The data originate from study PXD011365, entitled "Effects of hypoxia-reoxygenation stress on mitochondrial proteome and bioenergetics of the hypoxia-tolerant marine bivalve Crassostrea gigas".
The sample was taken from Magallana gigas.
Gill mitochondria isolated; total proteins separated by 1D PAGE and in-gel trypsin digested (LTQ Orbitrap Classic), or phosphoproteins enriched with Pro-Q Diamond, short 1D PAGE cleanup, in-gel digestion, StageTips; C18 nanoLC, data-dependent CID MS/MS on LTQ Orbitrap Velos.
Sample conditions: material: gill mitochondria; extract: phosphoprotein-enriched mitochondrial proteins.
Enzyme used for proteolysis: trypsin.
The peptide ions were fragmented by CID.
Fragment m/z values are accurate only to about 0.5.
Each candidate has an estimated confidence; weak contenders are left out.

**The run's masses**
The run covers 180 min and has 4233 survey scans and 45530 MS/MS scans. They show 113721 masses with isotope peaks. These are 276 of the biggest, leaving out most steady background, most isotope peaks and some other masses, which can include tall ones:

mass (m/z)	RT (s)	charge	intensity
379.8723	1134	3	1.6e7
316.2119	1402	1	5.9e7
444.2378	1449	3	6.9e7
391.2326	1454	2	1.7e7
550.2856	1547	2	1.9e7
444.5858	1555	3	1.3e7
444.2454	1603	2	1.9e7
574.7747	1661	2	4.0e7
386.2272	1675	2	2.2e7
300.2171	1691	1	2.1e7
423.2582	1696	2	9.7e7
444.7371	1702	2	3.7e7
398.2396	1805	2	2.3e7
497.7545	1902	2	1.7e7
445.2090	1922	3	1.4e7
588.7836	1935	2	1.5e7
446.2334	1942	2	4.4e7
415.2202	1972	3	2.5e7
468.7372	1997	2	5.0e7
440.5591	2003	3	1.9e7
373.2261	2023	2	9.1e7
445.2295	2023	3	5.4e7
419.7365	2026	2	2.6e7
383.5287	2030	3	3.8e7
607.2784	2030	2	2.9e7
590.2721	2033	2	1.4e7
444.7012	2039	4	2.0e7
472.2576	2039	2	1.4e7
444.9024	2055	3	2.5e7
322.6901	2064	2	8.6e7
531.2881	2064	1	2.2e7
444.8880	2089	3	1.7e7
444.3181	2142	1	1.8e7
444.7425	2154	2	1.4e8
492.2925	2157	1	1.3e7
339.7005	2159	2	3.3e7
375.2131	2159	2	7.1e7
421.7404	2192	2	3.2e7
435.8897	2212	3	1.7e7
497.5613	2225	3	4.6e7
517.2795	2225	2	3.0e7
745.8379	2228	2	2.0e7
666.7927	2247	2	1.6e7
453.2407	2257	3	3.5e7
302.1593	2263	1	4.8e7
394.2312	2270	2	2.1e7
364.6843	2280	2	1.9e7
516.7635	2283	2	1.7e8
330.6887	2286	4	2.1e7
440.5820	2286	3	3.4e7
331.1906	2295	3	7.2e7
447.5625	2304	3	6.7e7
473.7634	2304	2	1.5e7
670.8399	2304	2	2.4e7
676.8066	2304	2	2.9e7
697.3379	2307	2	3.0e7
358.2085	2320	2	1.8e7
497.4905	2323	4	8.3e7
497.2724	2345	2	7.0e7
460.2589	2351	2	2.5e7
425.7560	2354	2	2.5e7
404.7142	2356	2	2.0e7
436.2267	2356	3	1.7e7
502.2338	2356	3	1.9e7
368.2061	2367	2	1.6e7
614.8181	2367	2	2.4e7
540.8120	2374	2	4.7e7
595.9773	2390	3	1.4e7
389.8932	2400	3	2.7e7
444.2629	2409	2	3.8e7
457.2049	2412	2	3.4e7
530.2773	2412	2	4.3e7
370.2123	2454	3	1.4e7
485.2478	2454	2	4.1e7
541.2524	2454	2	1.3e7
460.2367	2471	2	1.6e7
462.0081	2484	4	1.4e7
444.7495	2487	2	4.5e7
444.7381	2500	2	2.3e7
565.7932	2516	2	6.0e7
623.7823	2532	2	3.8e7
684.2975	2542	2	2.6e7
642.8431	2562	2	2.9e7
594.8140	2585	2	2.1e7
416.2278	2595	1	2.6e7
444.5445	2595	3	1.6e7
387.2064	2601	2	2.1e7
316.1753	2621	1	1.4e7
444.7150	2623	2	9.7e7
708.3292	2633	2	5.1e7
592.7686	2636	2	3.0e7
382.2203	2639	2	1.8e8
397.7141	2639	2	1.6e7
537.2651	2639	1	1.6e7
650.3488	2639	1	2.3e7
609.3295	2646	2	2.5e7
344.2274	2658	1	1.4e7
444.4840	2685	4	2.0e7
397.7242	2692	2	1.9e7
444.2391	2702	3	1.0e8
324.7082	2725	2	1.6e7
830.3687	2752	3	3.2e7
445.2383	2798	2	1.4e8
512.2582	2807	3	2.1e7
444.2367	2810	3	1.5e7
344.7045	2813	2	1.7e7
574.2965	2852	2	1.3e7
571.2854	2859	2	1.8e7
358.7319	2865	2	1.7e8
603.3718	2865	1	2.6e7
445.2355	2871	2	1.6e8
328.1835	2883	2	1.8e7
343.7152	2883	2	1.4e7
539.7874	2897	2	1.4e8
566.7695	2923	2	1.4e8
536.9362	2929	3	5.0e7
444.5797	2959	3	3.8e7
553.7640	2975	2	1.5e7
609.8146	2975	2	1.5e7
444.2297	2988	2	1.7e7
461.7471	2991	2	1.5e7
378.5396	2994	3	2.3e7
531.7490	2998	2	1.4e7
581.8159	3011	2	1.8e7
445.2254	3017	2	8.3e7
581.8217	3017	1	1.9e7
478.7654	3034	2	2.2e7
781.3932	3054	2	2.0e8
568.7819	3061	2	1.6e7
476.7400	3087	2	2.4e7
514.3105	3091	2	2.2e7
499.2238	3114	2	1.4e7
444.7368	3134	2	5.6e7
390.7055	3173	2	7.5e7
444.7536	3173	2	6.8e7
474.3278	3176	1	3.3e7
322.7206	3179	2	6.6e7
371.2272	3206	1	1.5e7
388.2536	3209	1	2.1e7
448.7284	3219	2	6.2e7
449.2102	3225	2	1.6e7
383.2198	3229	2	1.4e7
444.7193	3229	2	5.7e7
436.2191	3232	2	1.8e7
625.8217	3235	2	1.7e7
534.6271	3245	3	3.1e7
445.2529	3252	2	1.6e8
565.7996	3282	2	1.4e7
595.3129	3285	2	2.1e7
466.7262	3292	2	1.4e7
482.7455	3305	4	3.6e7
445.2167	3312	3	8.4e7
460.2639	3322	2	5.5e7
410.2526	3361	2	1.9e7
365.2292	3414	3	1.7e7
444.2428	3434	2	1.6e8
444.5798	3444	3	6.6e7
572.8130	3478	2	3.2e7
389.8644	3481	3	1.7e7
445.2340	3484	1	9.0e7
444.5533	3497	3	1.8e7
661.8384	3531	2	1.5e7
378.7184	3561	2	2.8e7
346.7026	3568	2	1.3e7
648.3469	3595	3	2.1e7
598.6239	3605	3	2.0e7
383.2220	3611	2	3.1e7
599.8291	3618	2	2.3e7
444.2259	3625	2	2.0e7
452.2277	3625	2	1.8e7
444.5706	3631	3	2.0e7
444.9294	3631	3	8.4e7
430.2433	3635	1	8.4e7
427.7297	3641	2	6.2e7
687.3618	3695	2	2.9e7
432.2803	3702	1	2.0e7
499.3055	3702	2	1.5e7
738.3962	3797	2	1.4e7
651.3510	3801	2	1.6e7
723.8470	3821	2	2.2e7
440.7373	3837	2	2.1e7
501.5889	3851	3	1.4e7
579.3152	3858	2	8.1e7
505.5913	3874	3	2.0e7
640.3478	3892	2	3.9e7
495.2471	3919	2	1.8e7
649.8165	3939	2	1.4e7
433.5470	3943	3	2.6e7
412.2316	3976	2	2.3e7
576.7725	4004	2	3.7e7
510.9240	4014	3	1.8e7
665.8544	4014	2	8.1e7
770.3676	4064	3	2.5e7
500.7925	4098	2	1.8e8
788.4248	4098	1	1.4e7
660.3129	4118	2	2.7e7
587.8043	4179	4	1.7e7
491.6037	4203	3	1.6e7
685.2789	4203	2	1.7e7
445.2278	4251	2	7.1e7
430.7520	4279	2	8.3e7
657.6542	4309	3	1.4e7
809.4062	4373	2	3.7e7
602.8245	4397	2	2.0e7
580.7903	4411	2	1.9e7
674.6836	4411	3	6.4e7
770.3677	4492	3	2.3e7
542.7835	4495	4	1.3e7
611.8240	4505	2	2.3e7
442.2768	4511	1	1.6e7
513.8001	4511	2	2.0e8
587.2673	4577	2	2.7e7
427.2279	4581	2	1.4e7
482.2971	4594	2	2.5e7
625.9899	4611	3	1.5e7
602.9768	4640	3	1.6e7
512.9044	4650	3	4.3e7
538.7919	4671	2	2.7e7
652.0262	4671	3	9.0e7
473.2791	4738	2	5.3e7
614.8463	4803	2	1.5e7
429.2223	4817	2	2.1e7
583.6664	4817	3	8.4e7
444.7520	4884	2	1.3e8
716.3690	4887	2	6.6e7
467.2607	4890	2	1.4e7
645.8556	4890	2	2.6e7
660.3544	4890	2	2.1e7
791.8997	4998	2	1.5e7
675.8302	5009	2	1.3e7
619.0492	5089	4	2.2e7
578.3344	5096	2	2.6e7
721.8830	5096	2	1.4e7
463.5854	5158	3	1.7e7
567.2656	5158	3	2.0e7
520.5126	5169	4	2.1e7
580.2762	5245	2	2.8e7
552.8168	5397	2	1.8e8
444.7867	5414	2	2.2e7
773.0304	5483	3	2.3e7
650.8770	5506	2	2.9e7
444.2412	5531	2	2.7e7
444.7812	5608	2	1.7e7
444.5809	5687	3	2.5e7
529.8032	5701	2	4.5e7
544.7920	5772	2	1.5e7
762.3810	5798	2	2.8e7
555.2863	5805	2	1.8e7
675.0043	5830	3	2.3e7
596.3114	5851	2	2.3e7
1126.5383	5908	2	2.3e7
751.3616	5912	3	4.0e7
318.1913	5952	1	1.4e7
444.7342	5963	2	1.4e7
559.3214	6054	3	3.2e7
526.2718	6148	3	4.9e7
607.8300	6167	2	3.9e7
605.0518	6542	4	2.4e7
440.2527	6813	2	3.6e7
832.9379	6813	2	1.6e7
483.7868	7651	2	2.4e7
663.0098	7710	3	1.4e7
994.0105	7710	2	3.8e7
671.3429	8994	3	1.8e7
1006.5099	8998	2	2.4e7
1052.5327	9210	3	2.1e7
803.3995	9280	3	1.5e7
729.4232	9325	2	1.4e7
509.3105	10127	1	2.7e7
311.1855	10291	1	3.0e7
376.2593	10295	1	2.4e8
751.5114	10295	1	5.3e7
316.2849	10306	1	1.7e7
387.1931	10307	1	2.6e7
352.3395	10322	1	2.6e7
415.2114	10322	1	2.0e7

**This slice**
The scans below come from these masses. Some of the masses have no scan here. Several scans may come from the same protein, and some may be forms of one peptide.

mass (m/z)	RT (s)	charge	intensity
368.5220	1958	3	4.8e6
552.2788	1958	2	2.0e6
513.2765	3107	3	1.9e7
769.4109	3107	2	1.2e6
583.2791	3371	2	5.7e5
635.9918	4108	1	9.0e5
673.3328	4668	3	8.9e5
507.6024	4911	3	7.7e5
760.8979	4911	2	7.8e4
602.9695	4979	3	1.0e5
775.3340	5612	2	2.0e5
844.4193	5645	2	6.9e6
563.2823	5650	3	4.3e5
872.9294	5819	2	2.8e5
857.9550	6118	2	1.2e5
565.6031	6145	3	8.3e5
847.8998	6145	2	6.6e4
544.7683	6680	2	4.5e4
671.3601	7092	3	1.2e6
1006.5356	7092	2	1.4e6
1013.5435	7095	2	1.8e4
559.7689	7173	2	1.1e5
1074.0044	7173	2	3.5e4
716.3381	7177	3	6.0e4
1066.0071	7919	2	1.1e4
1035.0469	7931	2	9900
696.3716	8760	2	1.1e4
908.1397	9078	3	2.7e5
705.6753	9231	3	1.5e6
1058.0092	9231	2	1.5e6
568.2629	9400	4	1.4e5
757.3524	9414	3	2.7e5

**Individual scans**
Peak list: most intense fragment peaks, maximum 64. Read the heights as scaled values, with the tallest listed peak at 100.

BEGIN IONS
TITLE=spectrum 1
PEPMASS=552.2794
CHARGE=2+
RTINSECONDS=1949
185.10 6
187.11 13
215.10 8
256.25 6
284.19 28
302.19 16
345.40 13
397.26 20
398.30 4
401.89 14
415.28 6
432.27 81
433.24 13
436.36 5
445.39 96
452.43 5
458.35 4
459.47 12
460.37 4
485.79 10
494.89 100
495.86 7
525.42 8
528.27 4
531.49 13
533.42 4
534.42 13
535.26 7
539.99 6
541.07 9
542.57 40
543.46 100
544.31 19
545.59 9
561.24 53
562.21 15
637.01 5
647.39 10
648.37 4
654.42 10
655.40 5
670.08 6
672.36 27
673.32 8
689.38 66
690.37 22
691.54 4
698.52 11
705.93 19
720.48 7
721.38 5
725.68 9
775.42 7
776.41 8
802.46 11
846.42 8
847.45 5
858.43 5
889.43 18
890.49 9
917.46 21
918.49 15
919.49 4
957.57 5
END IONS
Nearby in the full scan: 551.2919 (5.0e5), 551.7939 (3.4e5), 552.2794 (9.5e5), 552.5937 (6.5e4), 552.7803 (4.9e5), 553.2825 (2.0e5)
Top candidate: DVSLKEPC[+57.0215]R (99%)
Explained peaks: a2 = 187.11, b2 = 215.10, b3-H2O = 284.19, b3 = 302.19, y5²⁺ = 345.40, b4-H2O = 397.26, b4-H2O+i = 398.30, y6²⁺ = 401.89, b4 = 415.28, y3 = 432.27, y3+i = 433.24, y7²⁺ = 445.39, y8²⁺ = 494.89, b5-H2O = 525.42, prec-H2O²⁺ = 543.46, y4 = 561.24, y4+i = 562.21, b6-H2O = 654.42, b6 = 672.36, b6+i = 673.32, y5 = 689.38, y5+i = 690.37, y6 = 802.46, y7 = 889.43, y7+i = 890.49

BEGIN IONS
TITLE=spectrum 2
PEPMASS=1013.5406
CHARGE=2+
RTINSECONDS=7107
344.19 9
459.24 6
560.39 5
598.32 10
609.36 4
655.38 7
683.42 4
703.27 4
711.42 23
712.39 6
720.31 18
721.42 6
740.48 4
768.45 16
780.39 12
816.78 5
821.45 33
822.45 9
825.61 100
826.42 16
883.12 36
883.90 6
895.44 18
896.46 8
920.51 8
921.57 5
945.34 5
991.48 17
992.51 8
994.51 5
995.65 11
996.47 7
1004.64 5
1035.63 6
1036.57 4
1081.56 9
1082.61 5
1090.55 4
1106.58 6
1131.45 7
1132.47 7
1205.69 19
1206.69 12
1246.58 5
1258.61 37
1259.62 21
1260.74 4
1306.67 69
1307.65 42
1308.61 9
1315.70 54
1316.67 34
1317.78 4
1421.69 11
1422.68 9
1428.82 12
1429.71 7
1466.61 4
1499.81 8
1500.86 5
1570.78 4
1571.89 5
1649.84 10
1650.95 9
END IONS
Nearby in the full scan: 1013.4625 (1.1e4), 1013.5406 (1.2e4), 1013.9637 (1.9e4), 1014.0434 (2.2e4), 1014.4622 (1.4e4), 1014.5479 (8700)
Top candidate: C[+71.0371]PALAAIGPAVAVPDYASLR (70%)
Explained peaks: b6 = 598.32, y5 = 609.36, a7 = 683.42, b7 = 711.42, b7+i = 712.39, a8 = 740.48, b8 = 768.45, y7 = 821.45, y7+i = 822.45, y8 = 920.51, y8+i = 921.57, y9 = 991.48, y9+i = 992.51, prec-H2O²⁺ = 1004.64, b11 = 1035.63, b11+i = 1036.57, y10 = 1090.55, b12 = 1106.58, b13 = 1205.69, b13+i = 1206.69, y12 = 1258.61, y12+i = 1259.62, y13 = 1315.70, y13+i = 1316.67, y14 = 1428.82, y14+i = 1429.71, y15 = 1499.81, y15+i = 1500.86, y16 = 1570.78, y16+i = 1571.89

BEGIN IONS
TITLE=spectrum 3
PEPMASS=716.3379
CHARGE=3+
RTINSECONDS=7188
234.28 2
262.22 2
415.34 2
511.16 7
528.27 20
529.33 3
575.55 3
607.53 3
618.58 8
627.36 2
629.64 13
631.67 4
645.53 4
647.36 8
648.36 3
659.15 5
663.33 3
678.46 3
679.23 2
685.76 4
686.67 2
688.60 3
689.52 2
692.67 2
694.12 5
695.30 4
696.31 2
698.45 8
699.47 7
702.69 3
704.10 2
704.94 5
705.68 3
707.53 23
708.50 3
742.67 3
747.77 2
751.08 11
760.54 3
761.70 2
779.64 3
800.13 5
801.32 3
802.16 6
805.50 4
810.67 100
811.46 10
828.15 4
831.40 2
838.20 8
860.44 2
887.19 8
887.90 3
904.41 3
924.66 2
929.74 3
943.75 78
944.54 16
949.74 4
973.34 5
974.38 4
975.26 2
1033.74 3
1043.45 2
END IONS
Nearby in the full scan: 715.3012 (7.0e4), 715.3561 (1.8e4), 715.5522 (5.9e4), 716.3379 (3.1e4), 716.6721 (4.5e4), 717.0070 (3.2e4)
Top candidate: NADNIPLM[+15.9949]IGNM[+15.9949]AIGNWDR (99%)
Explained peaks: b5 or b10²⁺ = 528.27, y5 = 647.36, y5+i = 648.36, b14²⁺ = 751.08, y14²⁺ = 810.67, y7 = 831.40

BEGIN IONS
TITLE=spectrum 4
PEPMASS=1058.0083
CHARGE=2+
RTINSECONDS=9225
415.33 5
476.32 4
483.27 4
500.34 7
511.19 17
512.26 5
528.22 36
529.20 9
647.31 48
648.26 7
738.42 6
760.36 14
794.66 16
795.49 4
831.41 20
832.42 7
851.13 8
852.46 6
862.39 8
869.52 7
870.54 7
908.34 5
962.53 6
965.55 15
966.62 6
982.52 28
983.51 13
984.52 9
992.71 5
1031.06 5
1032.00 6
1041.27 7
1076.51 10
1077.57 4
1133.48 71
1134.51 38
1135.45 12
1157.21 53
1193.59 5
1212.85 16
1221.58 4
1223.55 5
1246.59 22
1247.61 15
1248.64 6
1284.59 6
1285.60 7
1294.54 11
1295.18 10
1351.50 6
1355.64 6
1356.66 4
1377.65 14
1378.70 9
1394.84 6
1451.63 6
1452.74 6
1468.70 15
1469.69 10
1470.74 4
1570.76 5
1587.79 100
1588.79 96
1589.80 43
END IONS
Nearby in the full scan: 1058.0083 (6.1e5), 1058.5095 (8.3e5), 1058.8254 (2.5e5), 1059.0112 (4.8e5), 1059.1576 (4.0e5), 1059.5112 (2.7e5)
Relative to scan 3, the neutral mass is about 31.99 Da lighter. The peaks in common include scan 3's y5 and y7. Shifted by that mass, divided by the ion's charge: that scan's y14²⁺ to 794.66.
Top candidate: NADNIPLMIGNMAIGNWDR (99%)
Explained peaks: y3 = 476.32, a5 = 500.34, b5-NH3 = 511.19, b5-NH3+i = 512.26, b5 = 528.22, b5+i = 529.20, y5 = 647.31, y5+i = 648.26, b7 = 738.42, y6 = 760.36, y14²⁺ = 794.66, y7 = 831.41, y7+i = 832.42, y15²⁺ = 851.13, b8-NH3 = 852.46, b8 = 869.52, y8 = 962.53, y17²⁺ or b9-NH3 = 965.55, b9 = 982.52, b9+i = 983.51, y9 = 1076.51, y9+i = 1077.57, y10 = 1133.48, y10+i = 1134.51, y11 = 1246.59, y11+i = 1247.61, b12 = 1284.59, b13 = 1355.64, b13+i = 1356.66, y12 = 1377.65, y12+i = 1378.70, b14-NH3 = 1451.63, b14-NH3+i = 1452.74, b14 = 1468.70, b14+i = 1469.69, y14-NH3 = 1570.76, y14 = 1587.79, y14+i = 1588.79

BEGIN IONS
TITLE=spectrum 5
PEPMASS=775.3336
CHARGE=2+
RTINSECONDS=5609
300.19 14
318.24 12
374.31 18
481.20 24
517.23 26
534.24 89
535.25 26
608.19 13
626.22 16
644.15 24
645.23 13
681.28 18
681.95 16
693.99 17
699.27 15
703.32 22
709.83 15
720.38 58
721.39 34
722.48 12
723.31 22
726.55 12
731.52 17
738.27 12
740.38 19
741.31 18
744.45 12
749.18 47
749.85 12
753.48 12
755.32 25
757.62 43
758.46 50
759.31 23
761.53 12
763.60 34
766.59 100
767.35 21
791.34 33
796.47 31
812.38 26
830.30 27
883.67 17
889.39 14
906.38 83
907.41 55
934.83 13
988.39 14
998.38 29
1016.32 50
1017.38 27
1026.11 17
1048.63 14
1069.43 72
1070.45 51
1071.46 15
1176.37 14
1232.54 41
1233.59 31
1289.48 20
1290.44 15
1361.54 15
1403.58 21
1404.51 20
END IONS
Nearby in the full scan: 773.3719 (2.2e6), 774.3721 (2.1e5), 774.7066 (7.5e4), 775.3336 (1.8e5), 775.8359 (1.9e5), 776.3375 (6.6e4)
Top candidate: STEYYDAWC[+57.0215]LNK (99%)
Explained peaks: b3-H2O = 300.19, b3 = 318.24, y3 = 374.31, b4 = 481.20, y4-NH3 = 517.23, y4 = 534.24, b5-H2O = 626.22, b5 = 644.15, b5+i = 645.23, y10²⁺ = 681.28, y5-NH3 = 703.32, y5 = 720.38, y5+i = 721.39, prec-H2O²⁺ = 766.59, y6 = 791.34, b7-H2O = 812.38, b7 = 830.30, y7-NH3 = 889.39, y7 = 906.38, y7+i = 907.41, a8 = 988.39, b8-H2O = 998.38, b8 = 1016.32, b8+i = 1017.38, y8 = 1069.43, y8+i = 1070.45, b9 = 1176.37, y9 = 1232.54, y9+i = 1233.59, b10 = 1289.48, b10+i = 1290.44, y10 = 1361.54, b11 = 1403.58, b11+i = 1404.51

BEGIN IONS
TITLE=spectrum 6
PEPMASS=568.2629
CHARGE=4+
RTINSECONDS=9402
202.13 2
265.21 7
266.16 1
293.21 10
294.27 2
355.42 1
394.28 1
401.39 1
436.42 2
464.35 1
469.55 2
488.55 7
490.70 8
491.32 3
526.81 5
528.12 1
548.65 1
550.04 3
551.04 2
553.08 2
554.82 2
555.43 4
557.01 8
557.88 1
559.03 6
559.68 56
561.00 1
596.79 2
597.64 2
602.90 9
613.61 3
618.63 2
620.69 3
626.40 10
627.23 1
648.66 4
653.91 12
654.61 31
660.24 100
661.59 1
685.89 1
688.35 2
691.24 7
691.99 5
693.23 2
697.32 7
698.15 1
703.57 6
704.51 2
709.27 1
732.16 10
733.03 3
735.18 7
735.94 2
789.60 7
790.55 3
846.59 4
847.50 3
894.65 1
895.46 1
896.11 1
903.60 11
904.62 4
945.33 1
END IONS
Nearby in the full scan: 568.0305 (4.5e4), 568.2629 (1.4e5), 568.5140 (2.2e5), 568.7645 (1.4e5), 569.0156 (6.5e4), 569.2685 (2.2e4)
Top candidate: YETANNN[+0.9840]GVAHFLEHMFFK (80%)
Explained peaks: a2 = 265.21, b2 = 293.21, y15³⁺ = 602.90, y9²⁺ = 618.63, y16³⁺ = 626.40, y10²⁺ = 653.91, b12²⁺ or y17³⁺ = 660.24, y5-H2O = 691.24, y11²⁺ = 703.57, y12²⁺ = 732.16, y13²⁺ = 789.60, y14²⁺ = 846.59, y15²⁺ = 903.60

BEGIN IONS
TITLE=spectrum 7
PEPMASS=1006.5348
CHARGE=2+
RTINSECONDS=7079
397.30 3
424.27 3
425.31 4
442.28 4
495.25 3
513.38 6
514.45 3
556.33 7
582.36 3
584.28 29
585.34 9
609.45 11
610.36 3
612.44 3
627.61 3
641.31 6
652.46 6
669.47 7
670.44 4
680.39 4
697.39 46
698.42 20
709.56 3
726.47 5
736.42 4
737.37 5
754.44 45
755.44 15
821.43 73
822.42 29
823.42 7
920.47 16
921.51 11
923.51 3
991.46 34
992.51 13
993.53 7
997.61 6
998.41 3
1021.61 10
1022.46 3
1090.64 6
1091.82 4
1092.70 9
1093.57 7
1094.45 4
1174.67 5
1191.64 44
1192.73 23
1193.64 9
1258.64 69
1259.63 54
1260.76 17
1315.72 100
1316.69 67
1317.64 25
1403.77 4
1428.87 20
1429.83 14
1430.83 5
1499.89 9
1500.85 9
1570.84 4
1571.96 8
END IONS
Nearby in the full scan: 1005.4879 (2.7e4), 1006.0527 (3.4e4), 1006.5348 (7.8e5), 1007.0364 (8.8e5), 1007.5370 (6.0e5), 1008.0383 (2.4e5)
Top candidate: C[+57.0215]PALAAIGPAVAVPDYASLR (99%)
Explained peaks: b4-H2O = 424.27, b4 = 442.28, b5-H2O = 495.25, b5 = 513.38, a6 = 556.33, b6 = 584.28, b6+i = 585.34, y5 = 609.45, y5+i = 610.36, a7 = 669.47, b7-NH3 = 680.39, b7 = 697.39, b7+i = 698.42, a8 = 726.47, b8-H2O = 736.42, b8-NH3 = 737.37, b8 = 754.44, b8+i = 755.44, y7 = 821.43, y7+i = 822.42, y8 = 920.47, y8+i = 921.51, y9 = 991.46, y9+i = 992.51, prec-H2O²⁺ = 997.61, b11 = 1021.61, b11+i = 1022.46, y10 = 1090.64, y10+i = 1091.82, b12 = 1092.70, b12+i = 1093.57, b13-NH3 = 1174.67, b13 = 1191.64, b13+i = 1192.73, y12 = 1258.64, y12+i = 1259.63, y13 = 1315.72, y13+i = 1316.69, b15 = 1403.77, y14 = 1428.87, y14+i = 1429.83, y15 = 1499.89, y15+i = 1500.85, y16 = 1570.84

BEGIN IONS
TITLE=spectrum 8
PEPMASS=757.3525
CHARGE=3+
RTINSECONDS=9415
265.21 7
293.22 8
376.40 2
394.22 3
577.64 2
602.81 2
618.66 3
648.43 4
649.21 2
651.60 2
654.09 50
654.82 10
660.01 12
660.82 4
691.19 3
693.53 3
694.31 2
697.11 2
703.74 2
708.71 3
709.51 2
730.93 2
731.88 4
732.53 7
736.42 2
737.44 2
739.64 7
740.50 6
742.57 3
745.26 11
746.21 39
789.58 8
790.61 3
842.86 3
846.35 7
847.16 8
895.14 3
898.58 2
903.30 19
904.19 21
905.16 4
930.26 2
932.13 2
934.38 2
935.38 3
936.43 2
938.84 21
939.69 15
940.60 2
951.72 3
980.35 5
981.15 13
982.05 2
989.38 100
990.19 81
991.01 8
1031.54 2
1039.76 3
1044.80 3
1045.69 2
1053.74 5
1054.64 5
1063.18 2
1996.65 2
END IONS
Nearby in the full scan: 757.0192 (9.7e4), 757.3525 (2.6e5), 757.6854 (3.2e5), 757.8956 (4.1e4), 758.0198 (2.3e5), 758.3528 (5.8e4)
Top candidate: YETANNN[+0.9840]GVAHFLEHMFFK (50%)
Explained peaks: a2 = 265.21, b2 = 293.22, b3 = 394.22, y15³⁺ = 602.81, y9²⁺ = 618.66, y10²⁺ = 654.09, b6 = 693.53, y12²⁺ = 731.88, y13²⁺ = 789.58, y14²⁺ = 846.35, y15²⁺ = 903.30, y16²⁺ = 938.84, y7 = 951.72, y17²⁺ or b17²⁺ = 989.38

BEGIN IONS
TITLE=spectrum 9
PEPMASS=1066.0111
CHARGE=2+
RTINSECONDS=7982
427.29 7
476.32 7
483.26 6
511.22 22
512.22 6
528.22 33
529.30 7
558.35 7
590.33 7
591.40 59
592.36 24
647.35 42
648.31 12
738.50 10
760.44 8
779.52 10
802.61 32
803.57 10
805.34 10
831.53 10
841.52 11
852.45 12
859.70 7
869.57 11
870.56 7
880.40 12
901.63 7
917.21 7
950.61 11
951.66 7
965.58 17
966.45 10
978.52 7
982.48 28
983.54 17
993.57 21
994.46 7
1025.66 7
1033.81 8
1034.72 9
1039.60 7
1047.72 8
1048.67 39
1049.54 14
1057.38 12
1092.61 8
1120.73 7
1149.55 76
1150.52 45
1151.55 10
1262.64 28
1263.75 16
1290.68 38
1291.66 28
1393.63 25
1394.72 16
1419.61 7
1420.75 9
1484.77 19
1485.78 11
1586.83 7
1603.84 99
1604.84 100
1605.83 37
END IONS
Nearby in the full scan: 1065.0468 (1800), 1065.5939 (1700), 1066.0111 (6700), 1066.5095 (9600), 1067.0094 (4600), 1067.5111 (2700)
Relative to scan 3, this peptide measures about 15.98 Da lighter. Recurring here: that scan's y5 and y7. Moved by the same mass, divided by the ion's charge: scan 3's y14²⁺ to 802.61.
Top candidate: NADNIPLMIGNM[+15.9949]AIGNWDR (99%)
Explained peaks: y3 = 476.32, b5-NH3 = 511.22, b5-NH3+i = 512.22, b5 = 528.22, b5+i = 529.30, y4 = 590.33, y5 = 647.35, y5+i = 648.31, b7 = 738.50, y6 = 760.44, y14²⁺ = 802.61, y7 = 831.53, a8 = 841.52, b8-NH3 = 852.45, b8 = 869.57, b8+i = 870.56, b9-NH3 = 965.58, b9-NH3+i = 966.45, y8 = 978.52, b9 = 982.48, b9+i = 983.54, b10 = 1039.60, y9 = 1092.61, y10 = 1149.55, y10+i = 1150.52, y11 = 1262.64, y11+i = 1263.75, y12 = 1393.63, y12+i = 1394.72, b14 = 1484.77, b14+i = 1485.78, y14-NH3 = 1586.83, y14 = 1603.84, y14+i = 1604.84

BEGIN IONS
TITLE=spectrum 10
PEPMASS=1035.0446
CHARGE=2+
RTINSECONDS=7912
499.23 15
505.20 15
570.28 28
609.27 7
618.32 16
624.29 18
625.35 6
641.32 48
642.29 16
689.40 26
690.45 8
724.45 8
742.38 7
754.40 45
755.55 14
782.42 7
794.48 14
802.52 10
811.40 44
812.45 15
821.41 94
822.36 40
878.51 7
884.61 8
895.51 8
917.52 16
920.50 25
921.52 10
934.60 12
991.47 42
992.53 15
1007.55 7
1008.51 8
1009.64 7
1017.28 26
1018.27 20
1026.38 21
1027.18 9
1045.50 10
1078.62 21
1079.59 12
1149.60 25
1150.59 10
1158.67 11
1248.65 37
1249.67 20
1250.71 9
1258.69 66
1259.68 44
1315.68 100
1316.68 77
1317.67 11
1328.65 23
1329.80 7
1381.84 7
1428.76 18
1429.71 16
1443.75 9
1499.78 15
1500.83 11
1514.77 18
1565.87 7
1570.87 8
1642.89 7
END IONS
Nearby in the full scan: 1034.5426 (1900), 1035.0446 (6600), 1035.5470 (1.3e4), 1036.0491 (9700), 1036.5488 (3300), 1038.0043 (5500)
Relative to scan 7, the neutral mass is about 57.02 Da heavier. Shared peaks include that scan's y7, y8, y9, y12, y13, y14, y15 and y16. Moved by the same mass: scan 7's b4 to 499.23, b5 to 570.28, b6 to 641.32, b7 to 754.40, b8 to 811.40.
Top candidate: [+57.0215]-C[+57.0215]PALAAIGPAVAVPDYASLR (70%)
Explained peaks: b4 = 499.23, b5 = 570.28, y5 = 609.27, b6-NH3 = 624.29, b6-NH3+i = 625.35, b6 = 641.32, b6+i = 642.29, y6 = 724.45, b7 = 754.40, b7+i = 755.55, b8 = 811.40, b8+i = 812.45, y7 = 821.41, y7+i = 822.36, y19-H2O²⁺ = 917.52, y8 = 920.50, y8+i = 921.52, y9 = 991.47, y9+i = 992.53, b11 = 1078.62, b11+i = 1079.59, b12 = 1149.60, b12+i = 1150.59, b13 = 1248.65, b13+i = 1249.67, y12 = 1258.69, y12+i = 1259.68, y13 = 1315.68, y13+i = 1316.68, y14 = 1428.76, y14+i = 1429.71, y15 = 1499.78, y15+i = 1500.83, y16 = 1570.87

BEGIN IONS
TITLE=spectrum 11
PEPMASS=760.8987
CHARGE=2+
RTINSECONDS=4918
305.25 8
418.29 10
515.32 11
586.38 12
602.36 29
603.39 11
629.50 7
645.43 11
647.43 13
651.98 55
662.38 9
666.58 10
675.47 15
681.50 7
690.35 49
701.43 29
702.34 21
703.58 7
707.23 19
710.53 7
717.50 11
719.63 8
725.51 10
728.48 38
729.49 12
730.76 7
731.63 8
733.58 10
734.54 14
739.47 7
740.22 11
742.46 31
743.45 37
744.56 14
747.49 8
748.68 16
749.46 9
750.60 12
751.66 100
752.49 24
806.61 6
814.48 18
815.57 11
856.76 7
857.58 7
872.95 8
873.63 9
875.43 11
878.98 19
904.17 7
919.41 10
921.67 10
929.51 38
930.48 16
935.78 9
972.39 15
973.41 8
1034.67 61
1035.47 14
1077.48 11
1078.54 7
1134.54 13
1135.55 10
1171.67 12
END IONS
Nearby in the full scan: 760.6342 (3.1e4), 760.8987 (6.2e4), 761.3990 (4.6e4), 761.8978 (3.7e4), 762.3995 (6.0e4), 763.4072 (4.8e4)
Top candidate: SMMGGKDLVSGLAVR (99%)
Explained peaks: y5 = 515.32, y12²⁺ = 586.38, y6 = 602.36, y6+i = 603.39, y13²⁺ = 651.98, y7 = 701.43, b7 = 707.23, y14²⁺ = 717.50, prec-H2O²⁺ = 751.66, y8 = 814.48, y8+i = 815.57, b9 = 919.41, y9 = 929.51, y9+i = 930.48, y12 = 1171.67

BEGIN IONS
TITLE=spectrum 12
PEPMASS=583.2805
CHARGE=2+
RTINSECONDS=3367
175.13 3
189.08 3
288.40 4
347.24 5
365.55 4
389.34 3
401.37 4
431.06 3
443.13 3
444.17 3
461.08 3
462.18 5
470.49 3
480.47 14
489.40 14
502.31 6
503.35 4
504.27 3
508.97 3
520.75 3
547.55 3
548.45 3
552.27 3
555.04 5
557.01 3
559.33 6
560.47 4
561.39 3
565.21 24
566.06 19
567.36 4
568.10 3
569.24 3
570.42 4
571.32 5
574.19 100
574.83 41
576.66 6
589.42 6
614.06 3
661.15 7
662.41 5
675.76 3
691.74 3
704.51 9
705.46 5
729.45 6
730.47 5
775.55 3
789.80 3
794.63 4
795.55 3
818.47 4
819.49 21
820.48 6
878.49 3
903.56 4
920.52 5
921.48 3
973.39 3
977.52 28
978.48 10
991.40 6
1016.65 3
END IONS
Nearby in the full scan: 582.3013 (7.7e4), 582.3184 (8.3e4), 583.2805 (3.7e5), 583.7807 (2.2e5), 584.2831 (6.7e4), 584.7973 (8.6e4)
Top candidate: GMGTDDSTLIR (99%)
Explained peaks: y1 = 175.13, b2 = 189.08, y2 = 288.40, b4 = 347.24, y3 = 401.37, b5-H2O = 444.17, b5 = 462.18, y9-H2O²⁺ = 480.47, y9²⁺ = 489.40, y4 = 502.31, y5-H2O = 571.32, prec-H2O²⁺ = 574.19, y5 = 589.42, y6 = 704.51, y6+i = 705.46, y7 = 819.49, y7+i = 820.48, b9 = 878.49, y8-NH3 = 903.56, y8 = 920.52, y8+i = 921.48, b10-H2O = 973.39, y9 = 977.52, y9+i = 978.48, b10 = 991.40

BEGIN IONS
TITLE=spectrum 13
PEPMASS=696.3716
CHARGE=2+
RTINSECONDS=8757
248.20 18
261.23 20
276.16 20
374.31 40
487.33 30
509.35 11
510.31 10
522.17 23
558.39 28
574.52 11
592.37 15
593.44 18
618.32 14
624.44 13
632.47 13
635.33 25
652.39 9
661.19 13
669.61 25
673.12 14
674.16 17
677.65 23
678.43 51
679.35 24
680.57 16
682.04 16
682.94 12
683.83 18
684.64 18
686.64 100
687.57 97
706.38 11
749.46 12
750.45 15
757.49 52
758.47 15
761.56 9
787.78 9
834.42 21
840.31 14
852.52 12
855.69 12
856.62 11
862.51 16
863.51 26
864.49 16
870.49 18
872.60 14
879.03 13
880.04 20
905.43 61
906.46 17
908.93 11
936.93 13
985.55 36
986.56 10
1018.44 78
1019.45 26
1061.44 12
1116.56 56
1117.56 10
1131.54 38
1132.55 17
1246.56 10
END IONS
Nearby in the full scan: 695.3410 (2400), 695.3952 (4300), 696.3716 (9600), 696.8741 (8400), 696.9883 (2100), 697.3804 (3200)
Top candidate: [+57.0215]-AFMDLAQAILNK (70%)
Explained peaks: a2 = 248.20, y2 = 261.23, b2 = 276.16, y3 = 374.31, y4 = 487.33, b4 = 522.17, y5 = 558.39, y11²⁺ = 632.47, b5 = 635.33, b6 = 706.38, y7 = 757.49, y7+i = 758.47, b7 = 834.42, y8 = 870.49, b8 = 905.43, b8+i = 906.46, y9 = 985.55, y9+i = 986.56, b9 = 1018.44, b9+i = 1019.45, y10 = 1116.56, y10+i = 1117.56, b10 = 1131.54, b10+i = 1132.55

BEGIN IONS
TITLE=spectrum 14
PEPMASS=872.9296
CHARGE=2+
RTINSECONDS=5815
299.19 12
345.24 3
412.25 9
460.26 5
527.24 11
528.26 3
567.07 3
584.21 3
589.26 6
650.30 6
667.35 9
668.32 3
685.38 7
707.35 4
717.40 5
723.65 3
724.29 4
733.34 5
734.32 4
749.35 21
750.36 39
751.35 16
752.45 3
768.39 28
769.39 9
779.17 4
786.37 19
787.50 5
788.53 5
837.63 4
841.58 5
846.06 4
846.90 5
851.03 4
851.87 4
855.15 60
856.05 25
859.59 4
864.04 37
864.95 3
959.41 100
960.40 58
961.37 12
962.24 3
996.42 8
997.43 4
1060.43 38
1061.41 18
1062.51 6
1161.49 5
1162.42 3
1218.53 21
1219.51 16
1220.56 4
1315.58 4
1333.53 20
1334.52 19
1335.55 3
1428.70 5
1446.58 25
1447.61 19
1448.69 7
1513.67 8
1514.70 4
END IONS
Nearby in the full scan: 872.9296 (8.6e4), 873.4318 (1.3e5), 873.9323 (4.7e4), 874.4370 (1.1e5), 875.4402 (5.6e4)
Top candidate: [+57.0215]-LQLDGTTPIC[+57.0215]EDIGR (65%)
Explained peaks: b2 = 299.19, y3 = 345.24, b3 = 412.25, y4 = 460.26, b4 = 527.24, b4+i = 528.26, b5 = 584.21, y5 = 589.26, b6-H2O = 667.35, b6 = 685.38, y6 = 749.35, b7-H2O = 768.39, b7-H2O+i = 769.39, b7 = 786.37, b7+i = 787.50, prec-H2O²⁺ = 864.04, y8 = 959.41, y8+i = 960.40, b9 = 996.42, b9+i = 997.43, y9 = 1060.43, y9+i = 1061.41, y10 = 1161.49, y10+i = 1162.42, y11 = 1218.53, y11+i = 1219.51, y12-H2O = 1315.58, y12 = 1333.53, y12+i = 1334.52, y13-H2O = 1428.70, y13 = 1446.58, y13+i = 1447.61, b13 = 1513.67, b13+i = 1514.70

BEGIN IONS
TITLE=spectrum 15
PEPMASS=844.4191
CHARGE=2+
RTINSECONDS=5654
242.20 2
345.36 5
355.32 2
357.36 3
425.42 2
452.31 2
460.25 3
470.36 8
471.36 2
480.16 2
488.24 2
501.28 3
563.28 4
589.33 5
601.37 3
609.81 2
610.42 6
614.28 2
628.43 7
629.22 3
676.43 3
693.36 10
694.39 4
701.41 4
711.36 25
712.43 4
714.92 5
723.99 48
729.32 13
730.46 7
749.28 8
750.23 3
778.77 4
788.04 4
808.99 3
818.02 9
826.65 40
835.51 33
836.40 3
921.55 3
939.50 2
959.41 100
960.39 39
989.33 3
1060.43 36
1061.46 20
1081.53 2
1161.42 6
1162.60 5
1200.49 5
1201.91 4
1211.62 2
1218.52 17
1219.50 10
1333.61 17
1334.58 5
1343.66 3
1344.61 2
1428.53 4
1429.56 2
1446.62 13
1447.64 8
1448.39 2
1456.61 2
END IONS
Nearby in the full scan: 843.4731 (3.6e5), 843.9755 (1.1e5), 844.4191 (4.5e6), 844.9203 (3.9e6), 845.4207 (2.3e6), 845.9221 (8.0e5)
Top candidate: LQLDGTTPIC[+57.0215]EDIGR (99%)
Explained peaks: b2 = 242.20, b3 = 355.32, b4-H2O = 452.31, y4 = 460.25, b4 = 470.36, b4+i = 471.36, y8²⁺ = 480.16, y5 = 589.33, y11²⁺ = 609.81, b6 = 628.43, a7 = 701.41, b7-H2O = 711.36, y13²⁺ = 723.99, b7 = 729.32, b7+i = 730.46, y6 = 749.28, y6+i = 750.23, prec-H2O²⁺ = 835.51, b9-H2O = 921.55, b9 = 939.50, y8 = 959.41, y8+i = 960.39, y9 = 1060.43, y9+i = 1061.46, b10-H2O = 1081.53, y10 = 1161.42, y10+i = 1162.60, y11-H2O = 1200.49, b11-NH3 = 1211.62, y11 = 1218.52, y11+i = 1219.50, y12 = 1333.61, y12+i = 1334.58, b12 = 1343.66, b12+i = 1344.61, y13 = 1446.62, y13+i = 1447.64, b13 = 1456.61

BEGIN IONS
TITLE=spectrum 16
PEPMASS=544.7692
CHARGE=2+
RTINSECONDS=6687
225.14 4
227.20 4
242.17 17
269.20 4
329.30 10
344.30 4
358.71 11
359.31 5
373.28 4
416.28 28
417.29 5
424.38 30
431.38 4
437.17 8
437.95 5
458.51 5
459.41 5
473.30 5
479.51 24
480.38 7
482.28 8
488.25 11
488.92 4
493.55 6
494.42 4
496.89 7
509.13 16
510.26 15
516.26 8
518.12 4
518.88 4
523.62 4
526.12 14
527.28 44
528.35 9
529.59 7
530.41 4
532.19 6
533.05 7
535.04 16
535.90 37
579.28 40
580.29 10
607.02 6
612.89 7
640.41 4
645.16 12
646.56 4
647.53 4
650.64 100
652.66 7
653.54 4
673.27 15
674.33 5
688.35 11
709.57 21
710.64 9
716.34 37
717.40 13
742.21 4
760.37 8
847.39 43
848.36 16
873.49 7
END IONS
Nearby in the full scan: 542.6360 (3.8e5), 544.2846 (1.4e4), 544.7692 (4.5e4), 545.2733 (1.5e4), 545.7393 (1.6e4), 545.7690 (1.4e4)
Top candidate: IQMHYSPGR (99%)
Explained peaks: b2-NH3 = 225.14, b2 = 242.17, y3 = 329.30, y6²⁺ = 358.71, b3 = 373.28, y4 = 416.28, y4+i = 417.29, y7²⁺ = 424.38, a4 = 482.28, y8²⁺ = 488.25, b4 = 510.26, prec-H2O²⁺ = 535.90, y5 = 579.28, y5+i = 580.29, b5 = 673.27, b5+i = 674.33, y6 = 716.34, y6+i = 717.40, b6 = 760.37, y7 = 847.39, y7+i = 848.36

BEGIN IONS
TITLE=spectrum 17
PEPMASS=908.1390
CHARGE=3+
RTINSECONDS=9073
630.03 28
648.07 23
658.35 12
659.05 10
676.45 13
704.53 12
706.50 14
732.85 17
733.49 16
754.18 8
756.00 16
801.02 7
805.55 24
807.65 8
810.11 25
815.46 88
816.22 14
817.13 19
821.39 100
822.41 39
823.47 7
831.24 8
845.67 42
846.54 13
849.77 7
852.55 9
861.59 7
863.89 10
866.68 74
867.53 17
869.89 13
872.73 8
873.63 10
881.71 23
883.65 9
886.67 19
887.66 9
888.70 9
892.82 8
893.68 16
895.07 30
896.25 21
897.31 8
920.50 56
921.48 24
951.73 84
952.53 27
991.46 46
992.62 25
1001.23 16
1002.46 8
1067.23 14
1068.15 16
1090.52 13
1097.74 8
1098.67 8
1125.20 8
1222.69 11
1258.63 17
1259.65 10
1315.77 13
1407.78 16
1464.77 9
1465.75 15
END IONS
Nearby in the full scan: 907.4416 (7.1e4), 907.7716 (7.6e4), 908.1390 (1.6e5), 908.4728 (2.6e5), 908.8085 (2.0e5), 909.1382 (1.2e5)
Relative to scan 7, the neutral mass is about 710.34 Da heavier. The peaks in common include that scan's y7, y8, y9, y10, y12 and y13. Moved by the same mass: that scan's b7 to 1407.78 (b12 here), b8 to 1464.77 (b13 here).
Top candidate: YIYDRC[+57.0215]PALAAIGPAVAVPDYASLR (90%)
Explained peaks: y12²⁺ = 630.03, b11²⁺ = 648.07, y13²⁺ = 658.35, b12²⁺ = 704.53, b13²⁺ = 732.85, b15²⁺ = 817.13, y7 = 821.39, y7+i = 822.41, b16²⁺ = 866.68, b17-H2O²⁺ = 892.82, y8 = 920.50, y8+i = 921.48, b18²⁺ = 951.73, y9 = 991.46, y9+i = 992.62, y10 = 1090.52, y12 = 1258.63, y12+i = 1259.65, y13 = 1315.77, b12 = 1407.78, b13 = 1464.77

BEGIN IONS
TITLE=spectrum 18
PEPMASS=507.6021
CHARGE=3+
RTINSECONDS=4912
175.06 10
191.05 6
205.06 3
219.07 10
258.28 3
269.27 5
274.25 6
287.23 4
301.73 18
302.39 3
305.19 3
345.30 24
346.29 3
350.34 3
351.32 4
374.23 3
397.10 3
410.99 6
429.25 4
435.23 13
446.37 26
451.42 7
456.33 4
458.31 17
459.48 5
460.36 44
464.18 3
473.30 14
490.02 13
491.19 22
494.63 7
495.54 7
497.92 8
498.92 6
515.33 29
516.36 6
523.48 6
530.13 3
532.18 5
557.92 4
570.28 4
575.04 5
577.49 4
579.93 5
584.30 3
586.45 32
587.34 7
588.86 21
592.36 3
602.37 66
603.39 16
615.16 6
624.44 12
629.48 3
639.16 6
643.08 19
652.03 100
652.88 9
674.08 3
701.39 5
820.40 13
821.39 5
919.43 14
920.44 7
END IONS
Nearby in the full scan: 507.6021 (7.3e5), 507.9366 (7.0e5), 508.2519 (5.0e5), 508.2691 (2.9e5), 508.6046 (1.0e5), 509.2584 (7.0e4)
The same neutral mass as scan 11, in a different charge state and at about the same time. The peaks in common include scan 11's b9, y5, y6, y7, y12²⁺ and y13²⁺.
Top candidate: SMMGGKDLVSGLAVR (99%)
Explained peaks: y1 = 175.06, a2 = 191.05, b2 = 219.07, y2 = 274.25, y6²⁺ = 301.73, y3 or b7-H2O²⁺ = 345.30, y7²⁺ = 351.32, y13³⁺ = 435.23, y4 = 458.31, y4+i = 459.48, b9²⁺ = 460.36, b5 = 464.18, y5 = 515.33, y5+i = 516.36, y11²⁺ = 557.92, y12²⁺ = 586.45, b12²⁺ = 588.86, b6 = 592.36, y6 = 602.37, y6+i = 603.39, b13²⁺ = 624.44, y13-H2O²⁺ = 643.08, y13²⁺ = 652.03, y7 = 701.39, b8 = 820.40, b8+i = 821.39, b9 = 919.43, b9+i = 920.44

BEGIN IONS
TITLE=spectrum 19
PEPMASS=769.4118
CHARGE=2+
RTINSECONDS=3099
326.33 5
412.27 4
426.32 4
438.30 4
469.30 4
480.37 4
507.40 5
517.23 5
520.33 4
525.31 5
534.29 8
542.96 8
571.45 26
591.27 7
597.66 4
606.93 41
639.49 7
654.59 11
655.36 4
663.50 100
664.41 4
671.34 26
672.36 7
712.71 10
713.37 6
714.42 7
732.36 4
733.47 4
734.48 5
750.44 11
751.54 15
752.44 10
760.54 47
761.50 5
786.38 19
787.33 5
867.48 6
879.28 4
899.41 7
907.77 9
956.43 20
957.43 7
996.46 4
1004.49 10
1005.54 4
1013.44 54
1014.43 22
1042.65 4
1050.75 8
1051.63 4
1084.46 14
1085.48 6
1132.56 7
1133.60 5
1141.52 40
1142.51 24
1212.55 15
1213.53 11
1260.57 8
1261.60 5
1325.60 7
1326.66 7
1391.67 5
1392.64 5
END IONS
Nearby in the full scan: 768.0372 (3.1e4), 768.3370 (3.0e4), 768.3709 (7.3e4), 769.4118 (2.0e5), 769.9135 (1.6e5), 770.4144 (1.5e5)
Top candidate: IVLAGAGGIDHQQMK (99%)
Explained peaks: b3 = 326.33, a5 = 426.32, y4-NH3 = 517.23, b6 = 525.31, y4 = 534.29, y11²⁺ = 571.45, y12²⁺ = 606.93, b8 = 639.49, y13-H2O²⁺ = 654.59, y13²⁺ = 663.50, y5 = 671.34, y5+i = 672.36, y14²⁺ = 712.71, b9-H2O = 734.48, b9 = 752.44, prec-H2O²⁺ = 760.54, y6 = 786.38, y6+i = 787.33, b10 = 867.48, y7 = 899.41, y8 = 956.43, y8+i = 957.43, y9-NH3 = 996.46, b11 = 1004.49, b11+i = 1005.54, y9 = 1013.44, y9+i = 1014.43, y10 = 1084.46, y10+i = 1085.48, b12 = 1132.56, b12+i = 1133.60, y11 = 1141.52, y11+i = 1142.51, y12 = 1212.55, y12+i = 1213.53, b13 = 1260.57, b13+i = 1261.60, y13 = 1325.60, y13+i = 1326.66, b14 = 1391.67, b14+i = 1392.64

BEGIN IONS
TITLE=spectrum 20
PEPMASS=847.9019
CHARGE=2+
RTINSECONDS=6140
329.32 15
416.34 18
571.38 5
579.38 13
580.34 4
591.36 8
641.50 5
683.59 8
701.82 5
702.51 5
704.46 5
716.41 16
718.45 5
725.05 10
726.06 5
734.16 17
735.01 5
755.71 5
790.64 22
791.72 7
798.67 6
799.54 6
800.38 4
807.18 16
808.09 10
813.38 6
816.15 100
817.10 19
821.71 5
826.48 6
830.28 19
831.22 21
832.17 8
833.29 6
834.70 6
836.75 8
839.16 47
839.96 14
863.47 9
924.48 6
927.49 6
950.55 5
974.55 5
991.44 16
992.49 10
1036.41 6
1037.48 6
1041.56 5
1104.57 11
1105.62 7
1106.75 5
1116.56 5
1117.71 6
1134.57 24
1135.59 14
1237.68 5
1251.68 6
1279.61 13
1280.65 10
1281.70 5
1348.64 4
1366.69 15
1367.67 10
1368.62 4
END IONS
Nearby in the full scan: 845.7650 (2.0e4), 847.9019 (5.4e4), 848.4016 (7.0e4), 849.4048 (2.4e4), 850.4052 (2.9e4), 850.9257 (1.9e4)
Against scan 16, the neutral mass is about 606.27 Da heavier. Recurring here: that scan's y3, y4, y5 and y6. Shifted by that mass: that scan's b4 to 1116.56 (b9 here), b5 to 1279.61 (b10 here), b6 to 1366.69 (b11 here).
Top candidate: DLTNFIQM[+15.9949]HYSPGR (99%)
Explained peaks: y3 = 329.32, y4 = 416.34, y5 = 579.38, y5+i = 580.34, b5 = 591.36, y11²⁺ = 683.59, b6 = 704.46, y6 = 716.41, y12-H2O²⁺ = 725.05, y12²⁺ = 734.16, y13²⁺ = 790.64, prec-H2O²⁺ = 839.16, y7 = 863.47, y8-NH3 = 974.55, y8 = 991.44, y8+i = 992.49, y9 = 1104.57, y9+i = 1105.62, b9 = 1116.56, b10 = 1279.61, b10+i = 1280.65, b11 = 1366.69, b11+i = 1367.67

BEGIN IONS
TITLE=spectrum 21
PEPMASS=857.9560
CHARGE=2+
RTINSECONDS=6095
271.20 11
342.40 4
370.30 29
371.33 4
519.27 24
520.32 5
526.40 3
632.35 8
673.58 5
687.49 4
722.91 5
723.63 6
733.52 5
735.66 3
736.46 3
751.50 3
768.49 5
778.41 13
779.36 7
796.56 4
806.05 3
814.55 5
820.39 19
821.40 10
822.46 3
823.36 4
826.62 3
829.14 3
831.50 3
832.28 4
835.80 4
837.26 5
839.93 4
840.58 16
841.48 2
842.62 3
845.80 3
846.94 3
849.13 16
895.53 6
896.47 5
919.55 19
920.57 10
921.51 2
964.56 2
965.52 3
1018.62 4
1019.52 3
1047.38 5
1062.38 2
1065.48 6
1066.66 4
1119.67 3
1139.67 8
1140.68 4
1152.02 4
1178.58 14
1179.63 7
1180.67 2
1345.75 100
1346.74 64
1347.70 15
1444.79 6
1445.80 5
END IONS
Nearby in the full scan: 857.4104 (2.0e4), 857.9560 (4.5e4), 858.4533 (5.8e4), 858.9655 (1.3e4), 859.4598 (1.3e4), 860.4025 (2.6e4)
Top candidate: [+57.0215]-VNVPETVVSTLPSGMK (70%)
Explained peaks: b2 = 271.20, b3 = 370.30, b3+i = 371.33, y5 = 519.27, y5+i = 520.32, y6 = 632.35, y13²⁺ = 673.58, y14²⁺ = 722.91, y7 = 733.52, a7 = 768.49, b7-H2O = 778.41, b7 = 796.56, y8 = 820.39, y8+i = 821.40, prec-H2O²⁺ = 849.13, b8 = 895.53, y9 = 919.55, y9+i = 920.57, b9-H2O = 964.56, b9-NH3 = 965.52, y10 = 1018.62, y10+i = 1019.52, y11 = 1119.67, b11-H2O = 1178.58, y13 = 1345.75, y13+i = 1346.74, y14 = 1444.79, y14+i = 1445.80

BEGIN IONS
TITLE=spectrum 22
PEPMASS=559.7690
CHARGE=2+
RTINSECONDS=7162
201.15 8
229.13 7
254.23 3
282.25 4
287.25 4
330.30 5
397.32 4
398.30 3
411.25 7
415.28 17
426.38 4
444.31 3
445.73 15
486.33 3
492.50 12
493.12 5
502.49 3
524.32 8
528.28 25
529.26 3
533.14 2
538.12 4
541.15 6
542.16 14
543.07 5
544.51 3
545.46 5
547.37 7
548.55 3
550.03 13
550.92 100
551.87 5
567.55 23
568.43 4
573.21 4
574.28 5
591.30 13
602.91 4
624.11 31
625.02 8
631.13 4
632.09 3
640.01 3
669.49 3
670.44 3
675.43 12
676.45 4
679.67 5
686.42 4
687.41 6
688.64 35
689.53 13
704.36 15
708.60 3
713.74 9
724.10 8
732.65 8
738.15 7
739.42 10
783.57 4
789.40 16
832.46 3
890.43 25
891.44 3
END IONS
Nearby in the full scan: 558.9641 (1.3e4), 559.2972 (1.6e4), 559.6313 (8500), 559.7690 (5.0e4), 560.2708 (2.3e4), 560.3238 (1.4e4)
Relative to scan 20, this peptide measures about 576.27 Da lighter. Shared peaks include scan 20's b5 and b6. Moved by the same mass, divided by the ion's charge: that scan's y7 to 287.25 (y2 here), y8 to 415.28 (y3 here), y9 to 528.28 (y4 here), y12²⁺ to 445.73 (y7²⁺ here).
Top candidate: DLTNFIQMH (99%)
Explained peaks: a2 = 201.15, b2 = 229.13, y2 = 287.25, b3 = 330.30, y3 = 415.28, b4 = 444.31, y7²⁺ = 445.73, y4 = 528.28, y4+i = 529.26, prec-H2O²⁺ = 550.92, b5-H2O = 573.21, b5-NH3 = 574.28, b5 = 591.30, y5 = 675.43, b6-H2O = 686.42, b6-NH3 = 687.41, b6 = 704.36, y6 = 789.40, b7 = 832.46, y7 = 890.43, y7+i = 891.44

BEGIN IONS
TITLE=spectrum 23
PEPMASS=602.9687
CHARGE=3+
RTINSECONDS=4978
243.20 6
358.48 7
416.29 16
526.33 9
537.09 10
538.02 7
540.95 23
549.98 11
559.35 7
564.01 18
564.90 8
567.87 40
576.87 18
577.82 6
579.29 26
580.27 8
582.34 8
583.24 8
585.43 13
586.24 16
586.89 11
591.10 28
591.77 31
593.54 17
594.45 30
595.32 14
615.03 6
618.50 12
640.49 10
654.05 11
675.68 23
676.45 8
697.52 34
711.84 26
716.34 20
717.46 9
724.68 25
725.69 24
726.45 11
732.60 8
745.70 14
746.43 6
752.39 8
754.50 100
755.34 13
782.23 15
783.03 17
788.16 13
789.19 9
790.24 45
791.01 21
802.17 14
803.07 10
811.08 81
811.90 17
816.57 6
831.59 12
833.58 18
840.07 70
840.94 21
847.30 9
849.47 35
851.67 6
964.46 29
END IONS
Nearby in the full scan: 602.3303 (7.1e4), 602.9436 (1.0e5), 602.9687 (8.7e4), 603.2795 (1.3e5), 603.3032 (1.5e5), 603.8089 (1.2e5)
Relative to scan 16, this peptide measures about 718.36 Da heavier. Shared peaks include that scan's y4, y5, y6 and y7.
Top candidate: KDLTNFIQMHYSPGR (99%)
Explained peaks: y4 = 416.29, y5 = 579.29, y5+i = 580.27, b10²⁺ = 615.03, y10²⁺ = 618.50, y11²⁺ = 675.68, y6 = 716.34, y6+i = 717.46, y14²⁺ = 840.07, y7 = 847.30

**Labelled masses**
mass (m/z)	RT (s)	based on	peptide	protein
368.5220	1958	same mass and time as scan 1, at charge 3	DVSLKEPC[+57.0215]R	Mitochondrial-processing peptidase subunit beta (A0A8W8LKQ2)
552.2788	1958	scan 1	DVSLKEPC[+57.0215]R	Mitochondrial-processing peptidase subunit beta (A0A8W8LKQ2)
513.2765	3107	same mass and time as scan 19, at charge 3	IVLAGAGGIDHQQMK	Mitochondrial-processing peptidase subunit beta (A0A8W8LKQ2)
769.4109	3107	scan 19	IVLAGAGGIDHQQMK	Mitochondrial-processing peptidase subunit beta (A0A8W8LKQ2)
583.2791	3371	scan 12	GMGTDDSTLIR	Annexin (A0A8W8MRX7)
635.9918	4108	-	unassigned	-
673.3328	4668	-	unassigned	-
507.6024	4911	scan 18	SMMGGKDLVSGLAVR	Mitochondrial-processing peptidase subunit beta (A0A8W8LKQ2)
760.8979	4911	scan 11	SMMGGKDLVSGLAVR	Mitochondrial-processing peptidase subunit beta (A0A8W8LKQ2)
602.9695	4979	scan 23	KDLTNFIQMHYSPGR	Mitochondrial-processing peptidase subunit beta (A0A8W8LKQ2)
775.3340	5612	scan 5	STEYYDAWC[+57.0215]LNK	Annexin (A0A8W8MRX7)
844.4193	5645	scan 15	LQLDGTTPIC[+57.0215]EDIGR	Mitochondrial-processing peptidase subunit beta (A0A8W8LKQ2)
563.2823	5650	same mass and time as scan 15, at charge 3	LQLDGTTPIC[+57.0215]EDIGR	Mitochondrial-processing peptidase subunit beta (A0A8W8LKQ2)
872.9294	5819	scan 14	[+57.0215]-LQLDGTTPIC[+57.0215]EDIGR (uncertain)	Mitochondrial-processing peptidase subunit beta (A0A8W8LKQ2), if the peptide is right
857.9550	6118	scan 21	[+57.0215]-VNVPETVVSTLPSGMK (uncertain)	Mitochondrial-processing peptidase subunit beta (A0A8W8LKQ2), if the peptide is right
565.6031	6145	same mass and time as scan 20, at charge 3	DLTNFIQM[+15.9949]HYSPGR	Mitochondrial-processing peptidase subunit beta (A0A8W8LKQ2)
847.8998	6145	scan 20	DLTNFIQM[+15.9949]HYSPGR	Mitochondrial-processing peptidase subunit beta (A0A8W8LKQ2)
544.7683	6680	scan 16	IQMHYSPGR	Mitochondrial-processing peptidase subunit beta (A0A8W8LKQ2)
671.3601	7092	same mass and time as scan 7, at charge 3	C[+57.0215]PALAAIGPAVAVPDYASLR	Mitochondrial-processing peptidase subunit beta (A0A8W8LKQ2)
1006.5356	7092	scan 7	C[+57.0215]PALAAIGPAVAVPDYASLR	Mitochondrial-processing peptidase subunit beta (A0A8W8LKQ2)
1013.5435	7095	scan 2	C[+71.0371]PALAAIGPAVAVPDYASLR (uncertain)	Mitochondrial-processing peptidase subunit beta (A0A8W8LKQ2), if the peptide is right
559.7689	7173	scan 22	DLTNFIQMH	Mitochondrial-processing peptidase subunit beta (A0A8W8LKQ2)
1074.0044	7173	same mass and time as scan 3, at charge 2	NADNIPLM[+15.9949]IGNM[+15.9949]AIGNWDR	Mitochondrial-processing peptidase subunit beta (A0A8W8LKQ2)
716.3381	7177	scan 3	NADNIPLM[+15.9949]IGNM[+15.9949]AIGNWDR	Mitochondrial-processing peptidase subunit beta (A0A8W8LKQ2)
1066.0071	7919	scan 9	NADNIPLMIGNM[+15.9949]AIGNWDR	Mitochondrial-processing peptidase subunit beta (A0A8W8LKQ2)
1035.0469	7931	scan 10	[+57.0215]-C[+57.0215]PALAAIGPAVAVPDYASLR (uncertain)	Mitochondrial-processing peptidase subunit beta (A0A8W8LKQ2), if the peptide is right
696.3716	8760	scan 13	[+57.0215]-AFMDLAQAILNK (uncertain)	Ras-related protein Rab-10 (K1R4S7), if the peptide is right
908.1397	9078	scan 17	YIYDRC[+57.0215]PALAAIGPAVAVPDYASLR	Mitochondrial-processing peptidase subunit beta (A0A8W8LKQ2)
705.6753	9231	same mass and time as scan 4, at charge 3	NADNIPLMIGNMAIGNWDR	Mitochondrial-processing peptidase subunit beta (A0A8W8LKQ2)
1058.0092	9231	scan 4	NADNIPLMIGNMAIGNWDR	Mitochondrial-processing peptidase subunit beta (A0A8W8LKQ2)
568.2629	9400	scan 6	YETANNN[+0.9840]GVAHFLEHMFFK (uncertain)	Mitochondrial-processing peptidase subunit beta (A0A8W8LKQ2), if the peptide is right
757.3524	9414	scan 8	YETANNN[+0.9840]GVAHFLEHMFFK (uncertain)	Mitochondrial-processing peptidase subunit beta (A0A8W8LKQ2), if the peptide is right

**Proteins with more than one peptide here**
- Scans 1, 3, 4, 7, 9, 11, 15, 16, 17, 18, 19, 20, 22 and 23: 11 peptides of Mitochondrial-processing peptidase subunit beta (A0A8W8LKQ2, Magallana gigas). These scans cover residues 209-238, 259-267, 296-329, 399-413 and 446-470 of its 478 residues. Scans 2, 6, 8, 10, 14 and 21 may belong here too.
- Scans 5 and 12: 2 peptides of Annexin (A0A8W8MRX7, Magallana gigas). These scans cover residues 360-371 and 548-558 of its 605 residues.